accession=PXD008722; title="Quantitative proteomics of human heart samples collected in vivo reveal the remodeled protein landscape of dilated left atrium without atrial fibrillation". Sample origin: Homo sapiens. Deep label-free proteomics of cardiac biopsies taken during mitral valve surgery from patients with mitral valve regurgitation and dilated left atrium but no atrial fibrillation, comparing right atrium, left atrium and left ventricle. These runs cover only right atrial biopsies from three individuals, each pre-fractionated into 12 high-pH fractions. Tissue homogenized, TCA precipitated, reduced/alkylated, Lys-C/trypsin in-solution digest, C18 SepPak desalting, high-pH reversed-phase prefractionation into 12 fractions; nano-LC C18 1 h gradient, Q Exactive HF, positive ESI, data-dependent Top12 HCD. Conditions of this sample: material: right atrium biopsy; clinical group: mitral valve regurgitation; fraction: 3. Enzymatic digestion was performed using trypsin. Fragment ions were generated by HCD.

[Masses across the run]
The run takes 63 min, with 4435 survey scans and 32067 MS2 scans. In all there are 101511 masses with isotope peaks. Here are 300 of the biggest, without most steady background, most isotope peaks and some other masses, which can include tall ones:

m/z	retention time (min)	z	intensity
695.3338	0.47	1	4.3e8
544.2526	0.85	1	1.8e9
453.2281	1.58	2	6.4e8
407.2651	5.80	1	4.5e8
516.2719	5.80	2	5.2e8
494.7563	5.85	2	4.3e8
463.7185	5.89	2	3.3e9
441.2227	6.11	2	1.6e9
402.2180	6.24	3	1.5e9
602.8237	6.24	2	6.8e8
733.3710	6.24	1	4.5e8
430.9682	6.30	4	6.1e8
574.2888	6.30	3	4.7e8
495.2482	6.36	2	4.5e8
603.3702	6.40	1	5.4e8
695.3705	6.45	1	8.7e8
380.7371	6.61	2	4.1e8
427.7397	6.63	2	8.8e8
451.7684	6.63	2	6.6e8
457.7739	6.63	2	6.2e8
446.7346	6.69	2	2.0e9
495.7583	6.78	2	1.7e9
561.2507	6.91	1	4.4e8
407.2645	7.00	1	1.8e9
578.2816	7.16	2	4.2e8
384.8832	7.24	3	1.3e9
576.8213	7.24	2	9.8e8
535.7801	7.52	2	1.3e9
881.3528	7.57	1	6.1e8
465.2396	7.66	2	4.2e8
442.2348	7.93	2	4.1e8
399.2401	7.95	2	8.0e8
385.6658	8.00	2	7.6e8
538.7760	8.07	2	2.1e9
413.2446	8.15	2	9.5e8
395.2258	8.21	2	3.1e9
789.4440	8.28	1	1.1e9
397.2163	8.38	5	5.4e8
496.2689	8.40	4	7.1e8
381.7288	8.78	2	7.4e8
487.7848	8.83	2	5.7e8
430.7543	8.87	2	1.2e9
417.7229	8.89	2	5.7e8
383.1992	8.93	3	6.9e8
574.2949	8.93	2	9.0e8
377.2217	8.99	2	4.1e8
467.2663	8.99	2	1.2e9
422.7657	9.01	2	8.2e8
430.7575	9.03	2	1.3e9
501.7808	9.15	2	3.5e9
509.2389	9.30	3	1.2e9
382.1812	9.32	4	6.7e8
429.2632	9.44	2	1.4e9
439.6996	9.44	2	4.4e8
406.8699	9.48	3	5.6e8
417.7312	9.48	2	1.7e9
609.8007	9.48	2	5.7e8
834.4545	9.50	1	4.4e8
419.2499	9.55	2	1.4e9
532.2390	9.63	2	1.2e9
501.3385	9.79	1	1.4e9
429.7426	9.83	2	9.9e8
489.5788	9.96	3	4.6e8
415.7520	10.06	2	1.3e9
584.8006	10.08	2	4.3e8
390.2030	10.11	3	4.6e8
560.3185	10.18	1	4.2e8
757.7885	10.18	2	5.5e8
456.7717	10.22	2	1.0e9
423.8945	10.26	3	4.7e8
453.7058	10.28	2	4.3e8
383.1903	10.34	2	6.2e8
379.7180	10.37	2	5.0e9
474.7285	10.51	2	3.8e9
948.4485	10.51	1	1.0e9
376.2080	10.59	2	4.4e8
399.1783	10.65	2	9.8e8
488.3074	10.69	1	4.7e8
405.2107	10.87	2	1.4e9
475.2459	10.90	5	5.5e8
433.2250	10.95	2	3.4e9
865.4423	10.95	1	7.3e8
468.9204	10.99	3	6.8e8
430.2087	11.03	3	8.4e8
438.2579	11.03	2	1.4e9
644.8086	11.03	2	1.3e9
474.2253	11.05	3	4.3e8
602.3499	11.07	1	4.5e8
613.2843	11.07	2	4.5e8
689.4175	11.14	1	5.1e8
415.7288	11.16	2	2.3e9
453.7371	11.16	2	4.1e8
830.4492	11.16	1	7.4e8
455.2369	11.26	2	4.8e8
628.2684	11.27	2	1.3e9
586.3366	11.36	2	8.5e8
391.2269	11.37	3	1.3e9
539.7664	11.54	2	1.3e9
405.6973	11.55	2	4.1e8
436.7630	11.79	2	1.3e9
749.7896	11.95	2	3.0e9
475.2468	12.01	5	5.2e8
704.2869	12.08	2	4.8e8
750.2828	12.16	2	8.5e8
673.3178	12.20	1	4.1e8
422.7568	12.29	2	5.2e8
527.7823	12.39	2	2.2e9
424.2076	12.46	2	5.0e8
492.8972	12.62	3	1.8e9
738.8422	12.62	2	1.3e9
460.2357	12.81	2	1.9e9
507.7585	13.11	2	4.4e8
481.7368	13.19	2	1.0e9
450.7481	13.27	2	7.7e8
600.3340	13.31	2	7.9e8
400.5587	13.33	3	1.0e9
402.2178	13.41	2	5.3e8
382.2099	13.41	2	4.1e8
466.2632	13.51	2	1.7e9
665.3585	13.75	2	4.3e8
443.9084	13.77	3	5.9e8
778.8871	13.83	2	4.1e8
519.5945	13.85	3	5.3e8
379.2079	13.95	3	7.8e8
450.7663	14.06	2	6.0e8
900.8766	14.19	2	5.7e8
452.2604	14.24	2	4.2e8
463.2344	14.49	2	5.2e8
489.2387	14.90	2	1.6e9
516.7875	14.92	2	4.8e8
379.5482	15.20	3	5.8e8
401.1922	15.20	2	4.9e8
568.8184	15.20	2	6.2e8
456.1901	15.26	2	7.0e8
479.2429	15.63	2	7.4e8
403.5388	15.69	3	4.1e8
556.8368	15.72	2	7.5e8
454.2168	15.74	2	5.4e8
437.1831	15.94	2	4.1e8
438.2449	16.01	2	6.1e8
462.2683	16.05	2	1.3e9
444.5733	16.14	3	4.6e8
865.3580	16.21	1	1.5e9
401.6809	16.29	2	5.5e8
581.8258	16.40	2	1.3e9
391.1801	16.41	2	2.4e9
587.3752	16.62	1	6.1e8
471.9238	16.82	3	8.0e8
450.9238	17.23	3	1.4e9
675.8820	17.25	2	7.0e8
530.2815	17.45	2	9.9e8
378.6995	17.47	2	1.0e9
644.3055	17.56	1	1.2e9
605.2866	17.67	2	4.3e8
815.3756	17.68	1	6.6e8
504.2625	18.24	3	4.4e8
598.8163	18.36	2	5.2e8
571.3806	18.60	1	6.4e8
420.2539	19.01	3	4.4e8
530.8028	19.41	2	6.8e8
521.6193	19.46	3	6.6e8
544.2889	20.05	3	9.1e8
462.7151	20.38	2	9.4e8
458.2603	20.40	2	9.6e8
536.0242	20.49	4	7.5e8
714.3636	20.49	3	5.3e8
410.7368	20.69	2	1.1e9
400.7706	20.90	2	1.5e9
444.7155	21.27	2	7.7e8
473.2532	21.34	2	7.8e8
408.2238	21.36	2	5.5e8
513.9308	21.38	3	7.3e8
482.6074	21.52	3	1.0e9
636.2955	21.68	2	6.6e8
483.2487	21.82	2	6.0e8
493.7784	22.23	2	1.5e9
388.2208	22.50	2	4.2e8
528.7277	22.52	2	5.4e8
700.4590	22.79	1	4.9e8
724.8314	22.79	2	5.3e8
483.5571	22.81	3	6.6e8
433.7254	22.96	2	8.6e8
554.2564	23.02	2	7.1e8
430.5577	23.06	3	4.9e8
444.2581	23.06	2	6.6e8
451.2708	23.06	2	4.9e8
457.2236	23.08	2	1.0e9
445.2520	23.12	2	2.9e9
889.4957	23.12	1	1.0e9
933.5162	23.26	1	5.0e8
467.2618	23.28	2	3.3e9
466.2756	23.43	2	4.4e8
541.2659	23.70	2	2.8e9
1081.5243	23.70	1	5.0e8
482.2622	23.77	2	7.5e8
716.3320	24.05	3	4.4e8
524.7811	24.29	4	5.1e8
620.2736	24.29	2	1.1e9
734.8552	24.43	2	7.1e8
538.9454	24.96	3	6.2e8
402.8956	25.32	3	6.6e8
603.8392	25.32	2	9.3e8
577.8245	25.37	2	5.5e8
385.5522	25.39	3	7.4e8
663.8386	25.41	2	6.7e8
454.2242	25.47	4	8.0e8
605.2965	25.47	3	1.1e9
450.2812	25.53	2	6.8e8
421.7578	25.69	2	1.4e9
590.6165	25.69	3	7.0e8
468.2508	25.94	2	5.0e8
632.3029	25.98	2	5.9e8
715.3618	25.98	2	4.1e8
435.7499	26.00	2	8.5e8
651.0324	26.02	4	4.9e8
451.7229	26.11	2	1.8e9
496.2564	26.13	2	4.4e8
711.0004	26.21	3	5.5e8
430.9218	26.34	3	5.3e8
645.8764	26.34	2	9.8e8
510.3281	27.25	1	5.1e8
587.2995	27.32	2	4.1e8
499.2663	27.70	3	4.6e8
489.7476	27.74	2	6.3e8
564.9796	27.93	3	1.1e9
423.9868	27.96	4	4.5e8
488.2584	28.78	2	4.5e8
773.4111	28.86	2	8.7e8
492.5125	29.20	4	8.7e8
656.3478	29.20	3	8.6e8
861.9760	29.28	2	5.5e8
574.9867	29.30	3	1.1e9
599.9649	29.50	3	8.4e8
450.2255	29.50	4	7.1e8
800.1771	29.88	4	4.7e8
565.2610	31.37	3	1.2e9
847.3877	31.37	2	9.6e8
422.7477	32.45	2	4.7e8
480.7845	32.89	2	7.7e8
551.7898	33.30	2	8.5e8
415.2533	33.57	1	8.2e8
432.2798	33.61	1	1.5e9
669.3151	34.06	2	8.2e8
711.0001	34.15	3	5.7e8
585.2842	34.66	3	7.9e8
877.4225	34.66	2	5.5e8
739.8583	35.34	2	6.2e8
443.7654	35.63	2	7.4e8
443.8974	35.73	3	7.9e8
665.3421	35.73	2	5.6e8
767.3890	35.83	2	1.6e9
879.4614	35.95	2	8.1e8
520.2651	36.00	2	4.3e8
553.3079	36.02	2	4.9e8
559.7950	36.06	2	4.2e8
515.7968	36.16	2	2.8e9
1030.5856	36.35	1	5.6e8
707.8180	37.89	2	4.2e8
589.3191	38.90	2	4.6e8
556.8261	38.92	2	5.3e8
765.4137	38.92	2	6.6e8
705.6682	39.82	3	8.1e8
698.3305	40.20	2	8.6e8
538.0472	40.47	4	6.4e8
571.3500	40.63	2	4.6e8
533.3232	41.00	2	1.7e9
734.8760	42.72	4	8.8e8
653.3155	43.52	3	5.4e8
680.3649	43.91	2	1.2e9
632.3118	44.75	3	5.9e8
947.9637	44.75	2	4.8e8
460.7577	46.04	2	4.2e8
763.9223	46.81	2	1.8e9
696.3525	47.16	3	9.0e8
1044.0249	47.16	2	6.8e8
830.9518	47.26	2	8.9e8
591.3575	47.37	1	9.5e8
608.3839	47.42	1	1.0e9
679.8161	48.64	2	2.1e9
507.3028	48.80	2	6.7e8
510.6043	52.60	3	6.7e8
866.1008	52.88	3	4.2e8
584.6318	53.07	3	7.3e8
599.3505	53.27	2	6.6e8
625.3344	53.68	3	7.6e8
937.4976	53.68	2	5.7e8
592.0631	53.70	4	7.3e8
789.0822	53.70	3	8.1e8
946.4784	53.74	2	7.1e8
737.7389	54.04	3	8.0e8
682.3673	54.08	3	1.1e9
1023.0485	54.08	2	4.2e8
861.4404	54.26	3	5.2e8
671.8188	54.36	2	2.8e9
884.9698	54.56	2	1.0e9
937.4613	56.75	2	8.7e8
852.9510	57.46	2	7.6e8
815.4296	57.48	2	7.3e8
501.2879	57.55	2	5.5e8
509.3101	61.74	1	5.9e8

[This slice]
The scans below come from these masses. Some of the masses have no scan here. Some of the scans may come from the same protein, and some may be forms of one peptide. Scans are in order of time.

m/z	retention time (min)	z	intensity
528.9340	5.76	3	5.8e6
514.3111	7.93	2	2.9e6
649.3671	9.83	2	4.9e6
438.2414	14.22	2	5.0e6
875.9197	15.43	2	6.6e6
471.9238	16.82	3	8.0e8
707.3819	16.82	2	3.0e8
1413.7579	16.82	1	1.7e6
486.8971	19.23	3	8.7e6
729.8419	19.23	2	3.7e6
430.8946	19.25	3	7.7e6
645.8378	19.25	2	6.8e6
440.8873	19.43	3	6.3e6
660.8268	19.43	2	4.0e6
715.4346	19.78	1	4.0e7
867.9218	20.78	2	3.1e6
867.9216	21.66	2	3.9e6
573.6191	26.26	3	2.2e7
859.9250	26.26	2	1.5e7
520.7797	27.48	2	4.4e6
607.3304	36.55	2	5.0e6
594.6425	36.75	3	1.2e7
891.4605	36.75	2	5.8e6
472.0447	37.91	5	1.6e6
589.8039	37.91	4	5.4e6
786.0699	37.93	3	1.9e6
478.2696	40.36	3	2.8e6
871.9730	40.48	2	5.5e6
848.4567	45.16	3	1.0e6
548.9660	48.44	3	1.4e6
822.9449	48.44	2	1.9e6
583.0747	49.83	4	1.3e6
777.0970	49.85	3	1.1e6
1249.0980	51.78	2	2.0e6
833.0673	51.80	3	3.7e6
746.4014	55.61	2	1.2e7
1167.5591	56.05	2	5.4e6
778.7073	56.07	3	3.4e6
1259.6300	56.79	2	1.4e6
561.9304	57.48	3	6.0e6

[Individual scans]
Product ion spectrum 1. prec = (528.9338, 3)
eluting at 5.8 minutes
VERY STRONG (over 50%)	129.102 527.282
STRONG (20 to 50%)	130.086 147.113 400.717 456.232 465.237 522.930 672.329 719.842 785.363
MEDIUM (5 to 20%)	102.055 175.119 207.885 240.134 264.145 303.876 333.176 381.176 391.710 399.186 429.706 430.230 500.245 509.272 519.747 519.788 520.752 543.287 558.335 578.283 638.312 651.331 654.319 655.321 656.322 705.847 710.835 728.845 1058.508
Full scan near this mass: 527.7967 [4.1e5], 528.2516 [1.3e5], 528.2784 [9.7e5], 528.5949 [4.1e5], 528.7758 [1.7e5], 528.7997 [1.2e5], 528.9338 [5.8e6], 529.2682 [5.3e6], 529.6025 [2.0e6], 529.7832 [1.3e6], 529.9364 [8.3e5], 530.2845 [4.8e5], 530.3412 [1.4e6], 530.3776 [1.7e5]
Potential peptides: {"SFQRHEKTHTGEK": 0.99}
Protein: Zinc finger protein 440 (ZNF440, Q8IYI8)
Peak identities: 147.113 (y1), 333.176 (y3), 672.329 (y6), 400.717 (y7++), 465.237 (y8++), 656.322 (b5), 785.363 (b6), 655.321 (b11++), 719.842 (b12++), 129.102 (y1-H2O), 130.086 (y1-NH3), 654.319 (y6-H2O), 391.710 (y7-H2O++), 456.232 (y8-H2O++), 638.312 (b5-H2O), 710.835 (b12-H2O++), 522.930 (precursor-H2O+++), 102.055 (immonium E)

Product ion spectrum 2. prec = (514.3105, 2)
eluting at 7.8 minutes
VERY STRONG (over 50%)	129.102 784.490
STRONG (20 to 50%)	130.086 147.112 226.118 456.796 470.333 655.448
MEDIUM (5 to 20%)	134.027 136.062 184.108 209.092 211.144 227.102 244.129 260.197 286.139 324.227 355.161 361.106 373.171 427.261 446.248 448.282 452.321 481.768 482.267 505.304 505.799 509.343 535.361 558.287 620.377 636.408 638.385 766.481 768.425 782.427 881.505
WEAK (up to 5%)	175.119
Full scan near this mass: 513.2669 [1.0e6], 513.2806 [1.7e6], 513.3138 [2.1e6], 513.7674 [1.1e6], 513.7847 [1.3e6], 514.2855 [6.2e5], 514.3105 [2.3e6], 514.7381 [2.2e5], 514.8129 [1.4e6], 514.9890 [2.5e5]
Potential peptides: {"DKEGKPLLK": 0.99}
Protein: Elongation factor 2 (EEF2, P13639)
Peak identities: 147.112 (y1), 260.197 (y2), 470.333 (y4), 655.448 (y6), 784.490 (y7), 456.796 (y8++), 244.129 (b2), 373.171 (b3), 558.287 (b5), 768.425 (b7), 881.505 (b8), 129.102 (y1-H2O), 130.086 (y1-NH3), 452.321 (y4-H2O), 766.481 (y7-H2O), 448.282 (y8-NH3++), 226.118 (b2-H2O), 227.102 (b2-NH3), 355.161 (b3-H2O), 505.304 (precursor-H2O++), 505.799 (precursor-NH3++), 211.144 (int. PL), 324.227 (int. PLL)

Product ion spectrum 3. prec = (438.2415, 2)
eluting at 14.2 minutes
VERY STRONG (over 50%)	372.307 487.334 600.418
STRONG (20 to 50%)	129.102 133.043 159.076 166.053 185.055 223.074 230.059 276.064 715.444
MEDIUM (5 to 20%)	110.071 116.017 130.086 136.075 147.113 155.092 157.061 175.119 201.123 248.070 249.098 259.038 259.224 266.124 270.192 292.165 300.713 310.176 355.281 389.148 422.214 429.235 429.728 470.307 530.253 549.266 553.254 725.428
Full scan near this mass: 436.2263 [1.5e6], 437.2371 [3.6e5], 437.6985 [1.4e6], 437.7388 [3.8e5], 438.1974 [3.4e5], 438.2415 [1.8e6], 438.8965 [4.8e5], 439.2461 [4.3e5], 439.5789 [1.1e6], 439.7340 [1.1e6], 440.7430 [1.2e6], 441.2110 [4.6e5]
Potential peptides: {"C(+57.02)DIALKR": 0.90}
Protein: Actin-like protein 7A (ACTL7A, Q9Y615)
Peak identities: 175.119 (y1), 487.334 (y4), 600.418 (y5), 300.713 (y5++), 715.444 (y6), 276.064 (b2), 389.148 (b3), 470.307 (y4-NH3), 133.043 (a1), 248.070 (a2), 429.235 (precursor-H2O++), 429.728 (precursor-NH3++)

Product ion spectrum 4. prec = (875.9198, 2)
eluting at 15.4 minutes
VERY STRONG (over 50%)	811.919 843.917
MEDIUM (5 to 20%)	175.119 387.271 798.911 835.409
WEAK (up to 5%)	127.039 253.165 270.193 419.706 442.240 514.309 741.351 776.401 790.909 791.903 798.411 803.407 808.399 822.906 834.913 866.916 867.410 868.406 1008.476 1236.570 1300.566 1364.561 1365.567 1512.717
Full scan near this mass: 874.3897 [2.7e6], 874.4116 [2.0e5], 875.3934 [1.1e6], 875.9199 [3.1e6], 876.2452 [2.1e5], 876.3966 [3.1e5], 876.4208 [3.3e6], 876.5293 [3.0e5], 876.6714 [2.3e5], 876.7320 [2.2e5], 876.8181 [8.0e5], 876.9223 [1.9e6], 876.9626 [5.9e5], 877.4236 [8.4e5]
Potential peptides: {"LRASNAM(+15.99)M(+15.99)NNNDLVR": 0.60}
Protein: Tropomodulin-1 (TMOD1, P28289), if the peptide is right
Peak identities: 175.119 (y1), 387.271 (y3), 270.193 (b2), 1364.561 (b12), 253.165 (b2-NH3), 1300.566 (b12-CH4SO), 1512.717 (b14-CH4SO), 843.917 (precursor-CH4SO++), 866.916 (precursor-H2O++), 867.410 (precursor-NH3++), 1365.567 (b12 iso1)

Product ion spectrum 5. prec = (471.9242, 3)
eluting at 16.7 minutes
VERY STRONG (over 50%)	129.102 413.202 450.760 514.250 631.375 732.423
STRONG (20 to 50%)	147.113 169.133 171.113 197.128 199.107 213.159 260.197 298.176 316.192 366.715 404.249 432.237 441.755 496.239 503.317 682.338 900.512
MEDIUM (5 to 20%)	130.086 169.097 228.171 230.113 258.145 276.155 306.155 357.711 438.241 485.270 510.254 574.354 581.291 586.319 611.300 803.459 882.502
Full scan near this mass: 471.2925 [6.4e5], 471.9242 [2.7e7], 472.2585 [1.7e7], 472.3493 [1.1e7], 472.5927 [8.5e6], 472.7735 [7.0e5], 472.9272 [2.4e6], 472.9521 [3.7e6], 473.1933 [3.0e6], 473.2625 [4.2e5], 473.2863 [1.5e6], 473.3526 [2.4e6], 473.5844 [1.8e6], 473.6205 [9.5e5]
Potential peptides: {"TPVTDPATGAVKEK": 0.98}
Protein: Very long-chain specific acyl-CoA dehydrogenase, mitochondrial (ACADVL, P49748)
Peak identities: 147.113 (y1), 276.155 (y2), 404.249 (y3), 503.317 (y4), 574.354 (y5), 631.375 (y6), 316.192 (y6++), 732.423 (y7), 366.715 (y7++), 803.459 (y8), 900.512 (y9), 450.760 (y9++), 438.241 (y13+++), 199.107 (b2), 298.176 (b3), 514.250 (b5), 611.300 (b6), 682.338 (b7), 129.102 (y1-H2O), 130.086 (y1-NH3), 258.145 (y2-H2O), 357.711 (y7-H2O++), 882.502 (y9-H2O), 441.755 (y9-H2O++), 496.239 (b5-H2O), 171.113 (a2), 169.097 (int. PA), 169.133 (int. PV-CO), 197.128 (int. PV), 228.171 (int. VK), 230.113 (int. ATG), 413.202 (int. PVTD), 510.254 (int. PVTDP), 581.291 (int. PVTDPA)

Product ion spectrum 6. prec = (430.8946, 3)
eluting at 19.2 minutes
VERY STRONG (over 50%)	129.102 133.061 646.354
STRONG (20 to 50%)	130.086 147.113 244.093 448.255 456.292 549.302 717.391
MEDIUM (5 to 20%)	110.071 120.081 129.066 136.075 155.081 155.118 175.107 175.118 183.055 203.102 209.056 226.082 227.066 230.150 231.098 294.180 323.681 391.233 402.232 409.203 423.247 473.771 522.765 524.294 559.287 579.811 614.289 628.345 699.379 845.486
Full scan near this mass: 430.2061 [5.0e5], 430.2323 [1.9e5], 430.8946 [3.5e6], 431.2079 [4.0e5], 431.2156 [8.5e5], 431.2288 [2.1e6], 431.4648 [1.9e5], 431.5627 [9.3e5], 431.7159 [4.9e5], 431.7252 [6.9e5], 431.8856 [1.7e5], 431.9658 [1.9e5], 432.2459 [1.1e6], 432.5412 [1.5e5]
Potential peptides: {"DQTTKAPTGPFK": 0.99}
Protein: Tropomodulin-1 (TMOD1, P28289)
Peak identities: 147.113 (y1), 294.180 (y2), 391.233 (y3), 448.255 (y4), 549.302 (y5), 646.354 (y6), 323.681 (y6++), 717.391 (y7), 845.486 (y8), 423.247 (y8++), 473.771 (y9++), 524.294 (y10++), 244.093 (b2), 129.102 (y1-H2O), 130.086 (y1-NH3), 628.345 (y6-H2O), 699.379 (y7-H2O), 579.811 (y11-NH3++), 226.082 (b2-H2O), 227.066 (b2-NH3), 155.081 (int. GP), 175.107 (int. TT-CO), 203.102 (int. TT), 230.150 (int. TK), 402.232 (int. TTKA), 120.081 (immonium F)

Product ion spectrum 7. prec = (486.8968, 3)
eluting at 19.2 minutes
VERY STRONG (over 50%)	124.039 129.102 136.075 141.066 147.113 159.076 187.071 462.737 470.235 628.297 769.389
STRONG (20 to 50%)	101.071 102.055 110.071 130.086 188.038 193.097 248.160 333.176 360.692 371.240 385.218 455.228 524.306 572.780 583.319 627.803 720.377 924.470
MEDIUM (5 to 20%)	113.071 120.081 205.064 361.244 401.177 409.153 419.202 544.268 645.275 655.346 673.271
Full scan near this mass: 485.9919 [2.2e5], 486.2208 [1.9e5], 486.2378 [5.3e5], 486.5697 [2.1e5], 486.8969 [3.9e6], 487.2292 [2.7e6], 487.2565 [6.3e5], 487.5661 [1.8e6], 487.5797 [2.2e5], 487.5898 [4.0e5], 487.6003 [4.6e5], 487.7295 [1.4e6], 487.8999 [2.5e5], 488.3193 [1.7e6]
Potential peptides: {"GEQGYGFHLHGEK": 0.99}
Protein: Na(+)/H(+) exchange regulatory cofactor NHE-RF2 (NHERF2, Q15599)
Peak identities: 147.113 (y1), 333.176 (y3), 470.235 (y4), 583.319 (y5), 720.377 (y6), 360.692 (y6++), 924.470 (y8), 462.737 (y8++), 544.268 (y9++), 572.780 (y10++), 187.071 (b2), 129.102 (y1-H2O), 130.086 (y1-NH3), 627.803 (y11-H2O++), 628.297 (y11-NH3++), 159.076 (a2), 101.071 (immonium Q), 102.055 (immonium E), 110.071 (immonium H), 120.081 (immonium F), 136.075 (immonium Y)

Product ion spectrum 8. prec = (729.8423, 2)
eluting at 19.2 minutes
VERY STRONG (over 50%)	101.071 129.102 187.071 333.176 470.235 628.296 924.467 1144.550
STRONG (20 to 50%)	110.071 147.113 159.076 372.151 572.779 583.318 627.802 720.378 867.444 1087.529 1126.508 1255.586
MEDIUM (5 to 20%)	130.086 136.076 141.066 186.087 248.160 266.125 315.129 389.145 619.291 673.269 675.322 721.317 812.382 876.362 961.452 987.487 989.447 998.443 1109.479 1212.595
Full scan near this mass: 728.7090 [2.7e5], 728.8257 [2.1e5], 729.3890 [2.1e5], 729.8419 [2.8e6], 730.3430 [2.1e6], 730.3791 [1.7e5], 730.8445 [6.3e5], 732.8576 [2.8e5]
Same neutral mass as scan 7, in a different charge state and at about the same time. Shared peaks include that scan's b2, y1, y3, y4, y5, y6, y8 and y10++.
Potential peptides: {"GEQGYGFHLHGEK": 0.99}
Protein: Na(+)/H(+) exchange regulatory cofactor NHE-RF2 (NHERF2, Q15599)
Peak identities: 147.113 (y1), 333.176 (y3), 470.235 (y4), 583.318 (y5), 720.378 (y6), 867.444 (y7), 924.467 (y8), 1087.529 (y9), 1144.550 (y10), 572.779 (y10++), 187.071 (b2), 315.129 (b3), 372.151 (b4), 876.362 (b8), 989.447 (b9), 1126.508 (b10), 129.102 (y1-H2O), 130.086 (y1-NH3), 1255.586 (y11-NH3), 627.802 (y11-H2O++), 628.296 (y11-NH3++), 1109.479 (b10-NH3), 159.076 (a2), 961.452 (a9), 186.087 (int. QG), 101.071 (immonium Q), 110.071 (immonium H), 136.076 (immonium Y)

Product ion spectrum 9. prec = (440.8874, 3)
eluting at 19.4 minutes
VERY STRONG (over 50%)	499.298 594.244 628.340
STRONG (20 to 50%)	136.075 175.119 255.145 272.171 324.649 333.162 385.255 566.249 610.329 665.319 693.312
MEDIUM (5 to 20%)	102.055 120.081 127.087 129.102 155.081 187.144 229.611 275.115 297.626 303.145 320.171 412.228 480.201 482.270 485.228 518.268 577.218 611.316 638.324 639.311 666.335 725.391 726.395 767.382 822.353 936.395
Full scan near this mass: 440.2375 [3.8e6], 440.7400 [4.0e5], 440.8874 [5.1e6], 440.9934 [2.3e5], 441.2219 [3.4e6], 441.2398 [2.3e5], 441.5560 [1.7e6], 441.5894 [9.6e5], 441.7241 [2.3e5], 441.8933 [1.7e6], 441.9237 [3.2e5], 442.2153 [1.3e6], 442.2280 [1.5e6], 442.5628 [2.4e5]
Potential peptides: {"YRC(+57.02)NVENLPR": 0.99}
Protein: Golgi apparatus protein 1 (GLG1, Q92896)
Peak identities: 175.119 (y1), 272.171 (y2), 385.255 (y3), 499.298 (y4), 628.340 (y5), 320.171 (b2), 480.201 (b3), 594.244 (b4), 297.626 (b4++), 693.312 (b5), 822.353 (b6), 936.395 (b7), 255.145 (y2-NH3), 482.270 (y4-NH3), 610.329 (y5-H2O), 611.316 (y5-NH3), 412.228 (y7-H2O++), 303.145 (b2-NH3), 577.218 (b4-NH3), 566.249 (a4), 665.319 (a5), 102.055 (immonium E), 136.075 (immonium Y)

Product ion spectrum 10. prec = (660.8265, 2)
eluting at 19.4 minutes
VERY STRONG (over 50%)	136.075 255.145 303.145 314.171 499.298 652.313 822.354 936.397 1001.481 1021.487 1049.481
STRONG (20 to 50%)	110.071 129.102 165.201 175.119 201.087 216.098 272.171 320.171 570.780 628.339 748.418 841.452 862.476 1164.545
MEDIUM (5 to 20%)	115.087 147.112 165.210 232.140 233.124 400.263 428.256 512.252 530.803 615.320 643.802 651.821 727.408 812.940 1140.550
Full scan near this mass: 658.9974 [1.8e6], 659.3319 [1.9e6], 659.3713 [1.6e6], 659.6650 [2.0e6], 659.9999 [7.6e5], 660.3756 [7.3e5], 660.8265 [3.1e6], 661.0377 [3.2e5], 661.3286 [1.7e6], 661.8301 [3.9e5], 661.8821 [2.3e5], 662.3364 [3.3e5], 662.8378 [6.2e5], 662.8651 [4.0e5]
Same neutral mass as scan 9, in a different charge state and at about the same time. The peaks in common include that scan's b2, b6, b7, y1, y2, y4 and y5.
Potential peptides: {"YRC(+57.02)NVENLPR": 0.99}
Protein: Golgi apparatus protein 1 (GLG1, Q92896)
Peak identities: 175.119 (y1), 272.171 (y2), 499.298 (y4), 628.339 (y5), 727.408 (y6), 841.452 (y7), 1001.481 (y8), 320.171 (b2), 822.354 (b6), 936.397 (b7), 1049.481 (b8), 255.145 (y2-NH3), 1140.550 (y9-NH3), 570.780 (y9-NH3++), 303.145 (b2-NH3), 1021.487 (a8), 651.821 (precursor-H2O++), 652.313 (precursor-NH3++), 136.075 (immonium Y)

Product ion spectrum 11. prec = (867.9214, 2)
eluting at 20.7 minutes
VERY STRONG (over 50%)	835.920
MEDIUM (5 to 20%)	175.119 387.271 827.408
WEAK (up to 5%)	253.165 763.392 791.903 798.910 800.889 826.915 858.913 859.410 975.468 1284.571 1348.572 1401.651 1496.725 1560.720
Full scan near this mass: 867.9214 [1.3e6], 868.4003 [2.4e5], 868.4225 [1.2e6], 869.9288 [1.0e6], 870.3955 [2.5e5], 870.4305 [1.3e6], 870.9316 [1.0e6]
Potential peptides: {"LRASNAM(+15.99)MNNNDLVR": 0.55}
Protein: Tropomodulin-1 (TMOD1, P28289), if the peptide is right
Peak identities: 175.119 (y1), 387.271 (y3), 975.468 (y8), 1348.572 (b12), 1560.720 (b14), 827.408 (y7-NH3), 1401.651 (y13-CH4SO), 253.165 (b2-NH3), 1284.571 (b12-CH4SO), 1496.725 (b14-CH4SO), 835.920 (precursor-CH4SO++), 858.913 (precursor-H2O++), 859.410 (precursor-NH3++)

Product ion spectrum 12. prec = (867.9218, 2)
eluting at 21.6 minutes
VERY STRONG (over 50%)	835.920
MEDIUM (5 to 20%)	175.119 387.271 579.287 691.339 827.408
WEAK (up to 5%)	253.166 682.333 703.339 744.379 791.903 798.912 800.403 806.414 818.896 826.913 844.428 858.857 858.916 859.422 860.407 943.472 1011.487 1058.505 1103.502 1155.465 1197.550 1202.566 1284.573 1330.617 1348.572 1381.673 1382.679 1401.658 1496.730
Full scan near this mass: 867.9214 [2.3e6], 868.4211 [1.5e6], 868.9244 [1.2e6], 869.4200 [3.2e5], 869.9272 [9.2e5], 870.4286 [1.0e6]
Potential peptides: {"LRASNAMM(+15.99)NNNDLVR": 0.80, "LRASNAM(+15.99)MNNNDLVR": 0.05}
Positional isomers that this scan does not fully resolve.
Protein: Tropomodulin-1 (TMOD1, P28289)
Peak identities (best match): 175.119 (y1), 387.271 (y3), 844.428 (y7), 744.379 (b7), 1348.572 (b12), 1058.505 (y9-CH4SO), 1330.617 (y12-CH4SO), 1401.658 (y13-CH4SO), 253.166 (b2-NH3), 1284.573 (b12-CH4SO), 1496.730 (b14-CH4SO), 835.920 (precursor-CH4SO++), 858.916 (precursor-H2O++)

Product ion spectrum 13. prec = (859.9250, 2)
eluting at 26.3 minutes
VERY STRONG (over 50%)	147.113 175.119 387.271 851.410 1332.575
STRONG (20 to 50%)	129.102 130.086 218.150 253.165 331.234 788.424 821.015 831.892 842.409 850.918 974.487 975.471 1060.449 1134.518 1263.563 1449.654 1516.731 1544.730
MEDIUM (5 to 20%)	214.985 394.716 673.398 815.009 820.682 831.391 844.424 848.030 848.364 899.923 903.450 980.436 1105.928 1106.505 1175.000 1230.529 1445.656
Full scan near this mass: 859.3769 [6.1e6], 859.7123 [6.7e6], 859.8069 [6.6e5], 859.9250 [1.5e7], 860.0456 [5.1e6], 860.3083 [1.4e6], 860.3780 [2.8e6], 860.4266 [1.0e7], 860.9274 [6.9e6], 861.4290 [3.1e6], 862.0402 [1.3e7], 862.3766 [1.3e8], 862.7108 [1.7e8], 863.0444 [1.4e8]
Potential peptides: {"LRASNAMMNNNDLVR": 0.99}
Protein: Tropomodulin-1 (TMOD1, P28289)
Peak identities: 175.119 (y1), 387.271 (y3), 844.424 (y7), 975.471 (y8), 1106.505 (y9), 1449.654 (y13), 1332.575 (b12), 1445.656 (b13), 1544.730 (b14), 253.165 (b2-NH3), 1516.731 (a14), 850.918 (precursor-H2O++), 851.410 (precursor-NH3++)

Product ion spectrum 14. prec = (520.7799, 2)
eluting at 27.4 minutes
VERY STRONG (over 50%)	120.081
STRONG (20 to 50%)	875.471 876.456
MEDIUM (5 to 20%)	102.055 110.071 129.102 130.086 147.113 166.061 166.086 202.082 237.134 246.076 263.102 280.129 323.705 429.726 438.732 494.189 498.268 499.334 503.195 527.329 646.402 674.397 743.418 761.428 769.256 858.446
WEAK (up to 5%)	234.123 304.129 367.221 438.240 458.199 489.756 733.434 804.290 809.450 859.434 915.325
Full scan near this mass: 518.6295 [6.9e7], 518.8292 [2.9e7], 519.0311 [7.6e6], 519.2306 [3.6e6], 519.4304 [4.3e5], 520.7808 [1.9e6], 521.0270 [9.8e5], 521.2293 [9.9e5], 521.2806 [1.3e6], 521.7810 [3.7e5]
Potential peptides: {"KREIFSNF": 0.99}
Protein: Na(+)/H(+) exchange regulatory cofactor NHE-RF2 (NHERF2, Q15599)
Peak identities: 166.086 (y1), 280.129 (y2), 527.329 (b4), 674.397 (b5), 761.428 (b6), 875.471 (b7), 438.240 (b7++), 263.102 (y2-NH3), 743.418 (b6-H2O), 858.446 (b7-NH3), 429.726 (b7-NH3++), 499.334 (a4), 646.402 (a5), 733.434 (a6), 202.082 (int. SN), 102.055 (immonium E), 120.081 (immonium F)

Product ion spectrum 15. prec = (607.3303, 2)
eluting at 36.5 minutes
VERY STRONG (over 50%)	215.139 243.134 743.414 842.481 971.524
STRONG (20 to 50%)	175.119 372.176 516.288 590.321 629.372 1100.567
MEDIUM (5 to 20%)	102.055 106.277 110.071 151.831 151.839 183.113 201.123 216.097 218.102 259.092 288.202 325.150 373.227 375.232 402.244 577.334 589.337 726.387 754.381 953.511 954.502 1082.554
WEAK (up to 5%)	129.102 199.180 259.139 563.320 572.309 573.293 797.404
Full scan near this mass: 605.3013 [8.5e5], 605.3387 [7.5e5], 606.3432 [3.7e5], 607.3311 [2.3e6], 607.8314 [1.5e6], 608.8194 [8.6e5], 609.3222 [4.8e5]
Potential peptides: {"LEEVNLNNIR": 0.99}
Protein: Tropomodulin-1 (TMOD1, P28289)
Peak identities: 175.119 (y1), 288.202 (y2), 402.244 (y3), 516.288 (y4), 629.372 (y5), 743.414 (y6), 842.481 (y7), 971.524 (y8), 1100.567 (y9), 243.134 (b2), 372.176 (b3), 726.387 (y6-NH3), 953.511 (y8-H2O), 954.502 (y8-NH3), 1082.554 (y9-H2O), 215.139 (a2), 259.092 (int. EE), 102.055 (immonium E)

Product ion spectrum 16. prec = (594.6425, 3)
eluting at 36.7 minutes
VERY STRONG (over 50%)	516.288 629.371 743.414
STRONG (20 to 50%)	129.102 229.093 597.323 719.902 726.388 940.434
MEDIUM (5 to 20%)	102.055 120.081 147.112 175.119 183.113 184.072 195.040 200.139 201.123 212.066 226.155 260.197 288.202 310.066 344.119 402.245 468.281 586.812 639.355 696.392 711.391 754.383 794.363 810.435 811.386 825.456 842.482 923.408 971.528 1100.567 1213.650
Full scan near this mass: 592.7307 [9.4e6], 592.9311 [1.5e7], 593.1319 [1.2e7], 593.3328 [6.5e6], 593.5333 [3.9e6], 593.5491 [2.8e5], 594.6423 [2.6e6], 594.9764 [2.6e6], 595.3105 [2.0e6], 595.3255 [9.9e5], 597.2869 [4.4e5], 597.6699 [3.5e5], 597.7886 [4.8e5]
Against scan 15, the neutral mass is about 568.26 Da heavier. The peaks in common include that scan's y2, y3, y4, y5, y6, y7, y8 and y9. Moved by the same mass: that scan's b2 to 811.386 (b7 here), b3 to 940.434 (b8 here).
Potential peptides: {"NNDPKLEEVNLNNIR": 0.99}
Protein: Tropomodulin-1 (TMOD1, P28289)
Peak identities: 175.119 (y1), 288.202 (y2), 402.245 (y3), 516.288 (y4), 629.371 (y5), 743.414 (y6), 842.482 (y7), 971.528 (y8), 1100.567 (y9), 1213.650 (y10), 719.902 (y12++), 229.093 (b2), 344.119 (b3), 811.386 (b7), 940.434 (b8), 726.388 (y6-NH3), 825.456 (y7-NH3), 711.391 (y12-NH3++), 212.066 (b2-NH3), 794.363 (b7-NH3), 923.408 (b8-NH3), 226.155 (int. PK), 468.281 (int. PKLE), 597.323 (int. PKLEE), 696.392 (int. PKLEEV), 102.055 (immonium E)

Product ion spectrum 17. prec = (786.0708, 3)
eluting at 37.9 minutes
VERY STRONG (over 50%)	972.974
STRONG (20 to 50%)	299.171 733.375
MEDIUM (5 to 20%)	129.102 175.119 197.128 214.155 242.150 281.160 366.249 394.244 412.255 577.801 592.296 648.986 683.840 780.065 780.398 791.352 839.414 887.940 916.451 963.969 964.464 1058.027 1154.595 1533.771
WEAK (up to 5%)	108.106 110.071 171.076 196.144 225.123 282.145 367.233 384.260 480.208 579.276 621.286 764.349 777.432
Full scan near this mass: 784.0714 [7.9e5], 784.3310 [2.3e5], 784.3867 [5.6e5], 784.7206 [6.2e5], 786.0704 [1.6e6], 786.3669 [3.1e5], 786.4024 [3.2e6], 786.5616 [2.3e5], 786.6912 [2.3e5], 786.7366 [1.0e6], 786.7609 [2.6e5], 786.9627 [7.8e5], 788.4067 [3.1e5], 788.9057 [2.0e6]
Potential peptides: {"QLGLP(+15.99)GPPDVPDHAAYHPFRR": 0.90}
Protein: Inter-alpha-trypsin inhibitor heavy chain H4 (ITIH4, Q14624)
Peak identities: 175.119 (y1), 1154.595 (y9), 577.801 (y9++), 683.840 (y11++), 733.375 (y12++), 839.414 (y14++), 887.940 (y15++), 916.451 (y16++), 972.974 (y17++), 1058.027 (y19++), 242.150 (b2), 299.171 (b3), 412.255 (b4), 963.969 (y17-H2O++), 964.464 (y17-NH3++), 225.123 (b2-NH3), 281.160 (b3-H2O), 282.145 (b3-NH3), 394.244 (b4-H2O), 214.155 (a2), 384.260 (a4), 780.065 (precursor-H2O+++), 780.398 (precursor-NH3+++), 171.076 (int. P(+15.99)G), 197.128 (int. VP), 480.208 (int. P(+15.99)GPPD), 579.276 (int. P(+15.99)GPPDV), 621.286 (int. PPDVPD), 110.071 (immonium H)

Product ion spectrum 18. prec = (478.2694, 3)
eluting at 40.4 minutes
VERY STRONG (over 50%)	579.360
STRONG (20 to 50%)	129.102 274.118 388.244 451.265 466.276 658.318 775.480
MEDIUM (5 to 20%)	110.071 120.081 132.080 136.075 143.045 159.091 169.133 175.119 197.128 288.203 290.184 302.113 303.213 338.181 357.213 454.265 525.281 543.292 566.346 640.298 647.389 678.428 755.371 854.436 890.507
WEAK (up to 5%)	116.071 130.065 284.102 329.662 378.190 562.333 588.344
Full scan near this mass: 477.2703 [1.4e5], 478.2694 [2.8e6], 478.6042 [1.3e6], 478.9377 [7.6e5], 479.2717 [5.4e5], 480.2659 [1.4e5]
Potential peptides: {"DWKLDPVLYRK": 0.99}
Protein: Golgi apparatus protein 1 (GLG1, Q92896)
Peak identities: 303.213 (y2), 466.276 (y3), 579.360 (y4), 290.184 (y4++), 678.428 (y5), 775.480 (y6), 388.244 (y6++), 890.507 (y7), 566.346 (y9++), 302.113 (b2), 543.292 (b4), 658.318 (b5), 329.662 (b5++), 755.371 (b6), 378.190 (b6++), 854.436 (b7), 129.102 (y1-H2O), 562.333 (y4-NH3), 284.102 (b2-H2O), 525.281 (b4-H2O), 274.118 (a2), 169.133 (int. PV-CO), 197.128 (int. PV), 357.213 (int. KLD), 454.265 (int. KLDP), 136.075 (immonium Y), 159.091 (immonium W)

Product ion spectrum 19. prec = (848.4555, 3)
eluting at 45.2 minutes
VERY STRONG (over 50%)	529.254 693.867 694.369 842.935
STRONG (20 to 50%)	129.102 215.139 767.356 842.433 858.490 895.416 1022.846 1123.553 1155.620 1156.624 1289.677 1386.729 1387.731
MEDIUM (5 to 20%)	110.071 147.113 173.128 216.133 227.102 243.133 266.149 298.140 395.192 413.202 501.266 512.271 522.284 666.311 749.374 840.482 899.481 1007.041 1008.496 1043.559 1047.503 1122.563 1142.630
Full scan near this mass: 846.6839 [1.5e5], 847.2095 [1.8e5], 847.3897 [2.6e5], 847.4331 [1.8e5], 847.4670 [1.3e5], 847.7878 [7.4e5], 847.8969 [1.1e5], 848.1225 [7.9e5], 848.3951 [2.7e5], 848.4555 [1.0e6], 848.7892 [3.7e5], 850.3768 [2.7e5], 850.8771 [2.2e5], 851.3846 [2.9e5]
Potential peptides: {"ELSTVSKLPAEPPALLQTHPPC(+57.02)R isolated at M+2": 0.90}
Protein: A-kinase anchor protein 1, mitochondrial (AKAP1, Q92667)
Peak identities: 529.254 (y4), 666.311 (y5), 767.356 (y6), 895.416 (y7), 1008.496 (y8), 1289.677 (y11), 1386.729 (y12), 693.867 (y12++), 842.433 (y15++), 243.133 (b2), 858.490 (b8), 1155.620 (b11), 1007.041 (b19++), 749.374 (y13-H2O++), 413.202 (b4-H2O), 512.271 (b5-H2O), 840.482 (b8-H2O), 215.139 (a2), 216.133 (int. SK), 227.102 (int. EP), 266.149 (int. PPA), 298.140 (int. PAE), 395.192 (int. PAEP), 110.071 (immonium H), 694.369 (y12++ iso1), 842.935 (y15++ iso1), 1156.624 (b11 iso1), 1387.731 (y12 iso1)

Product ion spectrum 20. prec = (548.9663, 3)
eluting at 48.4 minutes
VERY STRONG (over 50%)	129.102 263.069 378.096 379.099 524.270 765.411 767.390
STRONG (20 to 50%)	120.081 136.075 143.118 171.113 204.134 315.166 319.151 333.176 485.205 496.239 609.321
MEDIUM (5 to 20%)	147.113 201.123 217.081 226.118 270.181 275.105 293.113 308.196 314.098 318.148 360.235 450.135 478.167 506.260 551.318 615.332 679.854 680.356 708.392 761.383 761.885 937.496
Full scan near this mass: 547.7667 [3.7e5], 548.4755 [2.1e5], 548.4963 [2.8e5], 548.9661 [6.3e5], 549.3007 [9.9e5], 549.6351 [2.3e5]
Potential peptides: {"DKPPLTDIGVLYEGK": 0.99}
Protein: DENN domain-containing protein 4C (DENND4C, Q5VZ89)
Peak identities: 147.113 (y1), 204.134 (y2), 333.176 (y3), 496.239 (y4), 609.321 (y5), 708.392 (y6), 765.411 (y7), 551.318 (b5), 767.390 (b7), 937.496 (b9), 129.102 (y1-H2O), 315.166 (y3-H2O), 226.118 (b2-H2O), 270.181 (int. IGV), 308.196 (int. PPL), 524.270 (int. PPLTD), 136.075 (immonium Y)

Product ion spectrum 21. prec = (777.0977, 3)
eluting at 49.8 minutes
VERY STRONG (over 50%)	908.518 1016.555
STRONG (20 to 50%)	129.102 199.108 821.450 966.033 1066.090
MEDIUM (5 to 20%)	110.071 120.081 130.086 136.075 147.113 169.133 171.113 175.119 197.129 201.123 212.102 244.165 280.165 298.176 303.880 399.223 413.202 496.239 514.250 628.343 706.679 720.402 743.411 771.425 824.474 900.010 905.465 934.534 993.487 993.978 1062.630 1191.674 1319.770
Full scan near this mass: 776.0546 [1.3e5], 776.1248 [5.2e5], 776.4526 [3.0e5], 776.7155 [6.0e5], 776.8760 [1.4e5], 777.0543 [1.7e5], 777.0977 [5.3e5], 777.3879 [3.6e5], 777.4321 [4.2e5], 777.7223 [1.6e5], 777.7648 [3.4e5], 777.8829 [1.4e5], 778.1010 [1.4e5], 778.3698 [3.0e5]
Compared with scan 5, this peptide measures about 915.52 Da heavier. Recurring here: that scan's b2, b3 and b5. Shifted by that mass, divided by the ion's charge: that scan's y1 to 1062.630 (y9 here), y2 to 1191.674 (y10 here), y3 to 1319.770 (y11 here), y7++ to 824.474 (y15++ here), y9++ to 908.518 (y17++ here).
Potential peptides: {"TPVTDPATGAVKEKITAFVVER": 0.99}
Protein: Very long-chain specific acyl-CoA dehydrogenase, mitochondrial (ACADVL, P49748)
Peak identities: 175.119 (y1), 720.402 (y6), 821.450 (y7), 934.534 (y8), 1062.630 (y9), 1191.674 (y10), 1319.770 (y11), 824.474 (y15++), 908.518 (y17++), 966.033 (y18++), 1016.555 (y19++), 1066.090 (y20++), 743.411 (y21+++), 199.108 (b2), 298.176 (b3), 399.223 (b4), 514.250 (b5), 900.010 (y17-NH3++), 280.165 (b3-H2O), 496.239 (b5-H2O), 171.113 (a2), 771.425 (precursor-NH3+++), 169.133 (int. PV-CO), 197.129 (int. PV), 201.123 (int. VT), 413.202 (int. PVTD), 120.081 (immonium F)

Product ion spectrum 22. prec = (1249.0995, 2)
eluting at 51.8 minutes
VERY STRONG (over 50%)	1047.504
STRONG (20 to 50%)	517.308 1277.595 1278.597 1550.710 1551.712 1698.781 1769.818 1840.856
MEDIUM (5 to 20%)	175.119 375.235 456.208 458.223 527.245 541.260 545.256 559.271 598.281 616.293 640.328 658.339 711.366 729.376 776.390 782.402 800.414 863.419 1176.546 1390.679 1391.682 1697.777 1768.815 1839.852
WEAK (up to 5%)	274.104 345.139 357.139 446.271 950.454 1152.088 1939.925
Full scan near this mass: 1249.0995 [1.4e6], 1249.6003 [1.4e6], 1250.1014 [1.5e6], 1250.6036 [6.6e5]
Potential peptides: {"LASGETVAAFC(+57.02)LTEPSSGSDAASIR": 0.99}
Protein: Very long-chain specific acyl-CoA dehydrogenase, mitochondrial (ACADVL, P49748)
Peak identities: 175.119 (y1), 375.235 (y3), 446.271 (y4), 517.308 (y5), 776.390 (y8), 863.419 (y9), 950.454 (y10), 1047.504 (y11), 1176.546 (y12), 1277.595 (y13), 1390.679 (y14), 1550.710 (y15), 1697.777 (y16), 1768.815 (y17), 1839.852 (y18), 458.223 (b5), 559.271 (b6), 658.339 (b7), 729.376 (b8), 800.414 (b9), 541.260 (b6-H2O), 640.328 (b7-H2O), 711.366 (b8-H2O), 782.402 (b9-H2O), 274.104 (int. SGE), 345.139 (int. ASGE), 1278.597 (y13 iso1), 1391.682 (y14 iso1), 1551.712 (y15 iso1)

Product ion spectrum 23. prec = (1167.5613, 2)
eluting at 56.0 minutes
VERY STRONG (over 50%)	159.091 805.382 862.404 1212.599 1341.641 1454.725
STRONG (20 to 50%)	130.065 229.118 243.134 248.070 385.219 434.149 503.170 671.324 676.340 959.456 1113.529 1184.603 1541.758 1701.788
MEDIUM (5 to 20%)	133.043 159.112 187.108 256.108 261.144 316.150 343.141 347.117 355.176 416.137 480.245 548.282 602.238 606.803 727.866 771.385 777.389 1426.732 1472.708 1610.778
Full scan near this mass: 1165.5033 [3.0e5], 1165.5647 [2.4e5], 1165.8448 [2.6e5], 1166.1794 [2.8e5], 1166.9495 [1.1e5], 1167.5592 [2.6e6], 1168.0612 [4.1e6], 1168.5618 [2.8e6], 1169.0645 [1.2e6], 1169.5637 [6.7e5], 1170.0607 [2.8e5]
Potential peptides: {"RLDYQEGPPGVEISC(+57.02)WSVEL": 0.99}
Protein: Inter-alpha-trypsin inhibitor heavy chain H4 (ITIH4, Q14624)
Peak identities: 261.144 (y2), 1472.708 (y13), 385.219 (b3), 548.282 (b4), 676.340 (b5), 805.382 (b6), 862.404 (b7), 959.456 (b8), 1113.529 (b10), 1212.599 (b11), 606.803 (b11++), 1341.641 (b12), 671.324 (b12++), 1454.725 (b13), 727.866 (b13++), 1541.758 (b14), 771.385 (b14++), 1701.788 (b15), 243.134 (y2-H2O), 777.389 (a6), 1184.603 (a11), 1426.732 (a13), 159.112 (int. SV-CO), 187.108 (int. SV), 229.118 (int. LD), 248.070 (int. SC(+57.02)), 316.150 (int. SVE), 347.117 (int. C(+57.02)W), 416.137 (int. SC(+57.02)W-H2O), 434.149 (int. SC(+57.02)W), 480.245 (int. PPGVE), 133.043 (immonium C(cam)), 159.091 (immonium W)

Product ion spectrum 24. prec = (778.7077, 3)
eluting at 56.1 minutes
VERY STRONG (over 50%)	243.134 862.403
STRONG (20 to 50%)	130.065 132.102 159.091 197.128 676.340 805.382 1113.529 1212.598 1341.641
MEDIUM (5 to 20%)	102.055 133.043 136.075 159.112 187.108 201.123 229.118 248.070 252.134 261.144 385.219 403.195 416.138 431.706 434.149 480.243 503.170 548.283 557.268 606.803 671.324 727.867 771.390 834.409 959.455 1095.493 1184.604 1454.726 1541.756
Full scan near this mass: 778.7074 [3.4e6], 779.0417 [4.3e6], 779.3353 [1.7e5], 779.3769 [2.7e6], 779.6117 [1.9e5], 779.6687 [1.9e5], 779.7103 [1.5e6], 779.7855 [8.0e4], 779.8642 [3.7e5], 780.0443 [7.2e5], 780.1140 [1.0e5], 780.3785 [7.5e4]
The same neutral mass as scan 23, in a different charge state and at about the same time. The peaks in common include that scan's b11, b11++, b12, b12++, b13, b13++, b14 and y2.
Potential peptides: {"RLDYQEGPPGVEISC(+57.02)WSVEL": 0.99}
Protein: Inter-alpha-trypsin inhibitor heavy chain H4 (ITIH4, Q14624)
Peak identities: 132.102 (y1), 261.144 (y2), 385.219 (b3), 548.283 (b4), 676.340 (b5), 805.382 (b6), 403.195 (b6++), 862.403 (b7), 431.706 (b7++), 959.455 (b8), 1113.529 (b10), 557.268 (b10++), 1212.598 (b11), 606.803 (b11++), 1341.641 (b12), 671.324 (b12++), 1454.726 (b13), 727.867 (b13++), 1541.756 (b14), 243.134 (y2-H2O), 834.409 (a7), 1184.604 (a11), 159.112 (int. SV-CO), 187.108 (int. SV), 201.123 (int. IS), 229.118 (int. LD), 248.070 (int. SC(+57.02)), 252.134 (int. GPP), 416.138 (int. SC(+57.02)W-H2O), 434.149 (int. SC(+57.02)W), 480.243 (int. PPGVE), 102.055 (immonium E), 133.043 (immonium C(cam)), 136.075 (immonium Y), 159.091 (immonium W)

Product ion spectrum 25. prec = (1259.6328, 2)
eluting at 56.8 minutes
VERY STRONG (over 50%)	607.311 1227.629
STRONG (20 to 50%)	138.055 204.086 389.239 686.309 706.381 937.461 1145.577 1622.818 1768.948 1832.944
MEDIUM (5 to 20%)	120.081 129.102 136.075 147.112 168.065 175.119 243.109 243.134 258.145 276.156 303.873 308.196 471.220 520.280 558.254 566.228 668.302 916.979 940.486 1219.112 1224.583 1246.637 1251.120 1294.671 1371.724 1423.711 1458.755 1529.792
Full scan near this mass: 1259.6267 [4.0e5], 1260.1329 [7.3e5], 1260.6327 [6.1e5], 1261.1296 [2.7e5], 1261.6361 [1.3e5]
Potential peptides: {"IDNQSQPLGNKVEM(+15.99)EIVSMLEK": 0.99}
Protein: Tropomodulin-1 (TMOD1, P28289)
Peak identities: 147.112 (y1), 276.156 (y2), 389.239 (y3), 520.280 (y4), 607.311 (y5), 706.381 (y6), 1224.583 (y10), 1622.818 (y14), 1832.944 (y16), 916.979 (y16++), 1145.577 (y20++), 471.220 (b4), 558.254 (b5), 686.309 (b6), 1294.671 (b12), 1423.711 (b13), 129.102 (y1-H2O), 258.145 (y2-H2O), 1768.948 (y16-CH4SO), 668.302 (b6-H2O), 1227.629 (precursor-CH4SO++), 1251.120 (precursor-NH3++), 243.109 (int. NQ), 243.134 (int. EI)

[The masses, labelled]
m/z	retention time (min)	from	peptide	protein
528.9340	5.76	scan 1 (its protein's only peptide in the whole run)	SFQRHEKTHTGEK	ZNF440 (rests on one peptide)
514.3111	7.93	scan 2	DKEGKPLLK	EEF2
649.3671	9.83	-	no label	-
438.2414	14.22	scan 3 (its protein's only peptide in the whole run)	C(+57.02)DIALKR	ACTL7A (rests on one peptide)
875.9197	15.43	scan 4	LRASNAM(+15.99)M(+15.99)NNNDLVR (uncertain)	TMOD1, if the peptide is right
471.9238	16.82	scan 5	TPVTDPATGAVKEK	ACADVL
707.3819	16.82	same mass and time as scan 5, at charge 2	TPVTDPATGAVKEK	ACADVL
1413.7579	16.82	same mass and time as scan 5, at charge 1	TPVTDPATGAVKEK	ACADVL
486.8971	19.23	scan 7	GEQGYGFHLHGEK	NHERF2
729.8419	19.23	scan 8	GEQGYGFHLHGEK	NHERF2
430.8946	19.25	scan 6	DQTTKAPTGPFK	TMOD1
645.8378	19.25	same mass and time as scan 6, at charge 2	DQTTKAPTGPFK	TMOD1
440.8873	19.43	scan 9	YRC(+57.02)NVENLPR	GLG1
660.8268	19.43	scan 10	YRC(+57.02)NVENLPR	GLG1
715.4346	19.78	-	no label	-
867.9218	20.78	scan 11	LRASNAM(+15.99)MNNNDLVR (uncertain)	TMOD1, if the peptide is right
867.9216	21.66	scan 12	LRASNAMM(+15.99)NNNDLVR (site uncertain)	TMOD1
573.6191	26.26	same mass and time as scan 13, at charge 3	LRASNAMMNNNDLVR	TMOD1
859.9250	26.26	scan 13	LRASNAMMNNNDLVR	TMOD1
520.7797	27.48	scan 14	KREIFSNF	NHERF2
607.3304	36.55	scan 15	LEEVNLNNIR	TMOD1
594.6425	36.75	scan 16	NNDPKLEEVNLNNIR	TMOD1
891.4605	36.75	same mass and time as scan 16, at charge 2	NNDPKLEEVNLNNIR	TMOD1
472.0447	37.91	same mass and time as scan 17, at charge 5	QLGLP(+15.99)GPPDVPDHAAYHPFRR	ITIH4
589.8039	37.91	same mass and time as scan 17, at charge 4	QLGLP(+15.99)GPPDVPDHAAYHPFRR	ITIH4
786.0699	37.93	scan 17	QLGLP(+15.99)GPPDVPDHAAYHPFRR	ITIH4
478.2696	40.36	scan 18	DWKLDPVLYRK	GLG1
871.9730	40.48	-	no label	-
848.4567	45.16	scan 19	ELSTVSKLPAEPPALLQTHPPC(+57.02)R isolated at M+2	AKAP1
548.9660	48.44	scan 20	DKPPLTDIGVLYEGK	DENND4C
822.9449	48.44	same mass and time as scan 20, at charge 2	DKPPLTDIGVLYEGK	DENND4C
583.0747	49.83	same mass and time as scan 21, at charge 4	TPVTDPATGAVKEKITAFVVER	ACADVL
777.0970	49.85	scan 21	TPVTDPATGAVKEKITAFVVER	ACADVL
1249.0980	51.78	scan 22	LASGETVAAFC(+57.02)LTEPSSGSDAASIR	ACADVL
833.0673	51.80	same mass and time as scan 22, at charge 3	LASGETVAAFC(+57.02)LTEPSSGSDAASIR	ACADVL
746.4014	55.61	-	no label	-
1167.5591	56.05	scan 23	RLDYQEGPPGVEISC(+57.02)WSVEL	ITIH4
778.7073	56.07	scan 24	RLDYQEGPPGVEISC(+57.02)WSVEL	ITIH4
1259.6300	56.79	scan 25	IDNQSQPLGNKVEM(+15.99)EIVSMLEK	TMOD1
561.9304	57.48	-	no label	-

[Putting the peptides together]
- Scans 5, 21 and 22: 3 peptides of Very long-chain specific acyl-CoA dehydrogenase, mitochondrial (ACADVL, P49748). These scans cover residues 205-229 and 265-286 of its 655 residues.
- Scans 6, 12, 13, 15, 16 and 25: 5 peptides of Tropomodulin-1 (TMOD1, P28289). These scans cover residues 52-63, 192-206, 287-308 and 326-340 of its 359 residues. Scans 4 and 11 may belong here too.
- Scans 7, 8 and 14: 2 peptides of Na(+)/H(+) exchange regulatory cofactor NHE-RF2 (NHERF2, Q15599). These scans cover residues 17-29 and 330-337 of its 337 residues.
- Scans 9, 10 and 18: 2 peptides of Golgi apparatus protein 1 (GLG1, Q92896). These scans cover residues 383-392 and 556-566 of its 1179 residues.
- Scans 17, 23 and 24: 2 peptides of Inter-alpha-trypsin inhibitor heavy chain H4 (ITIH4, Q14624). These scans cover residues 669-689 and 911-930 of its 930 residues.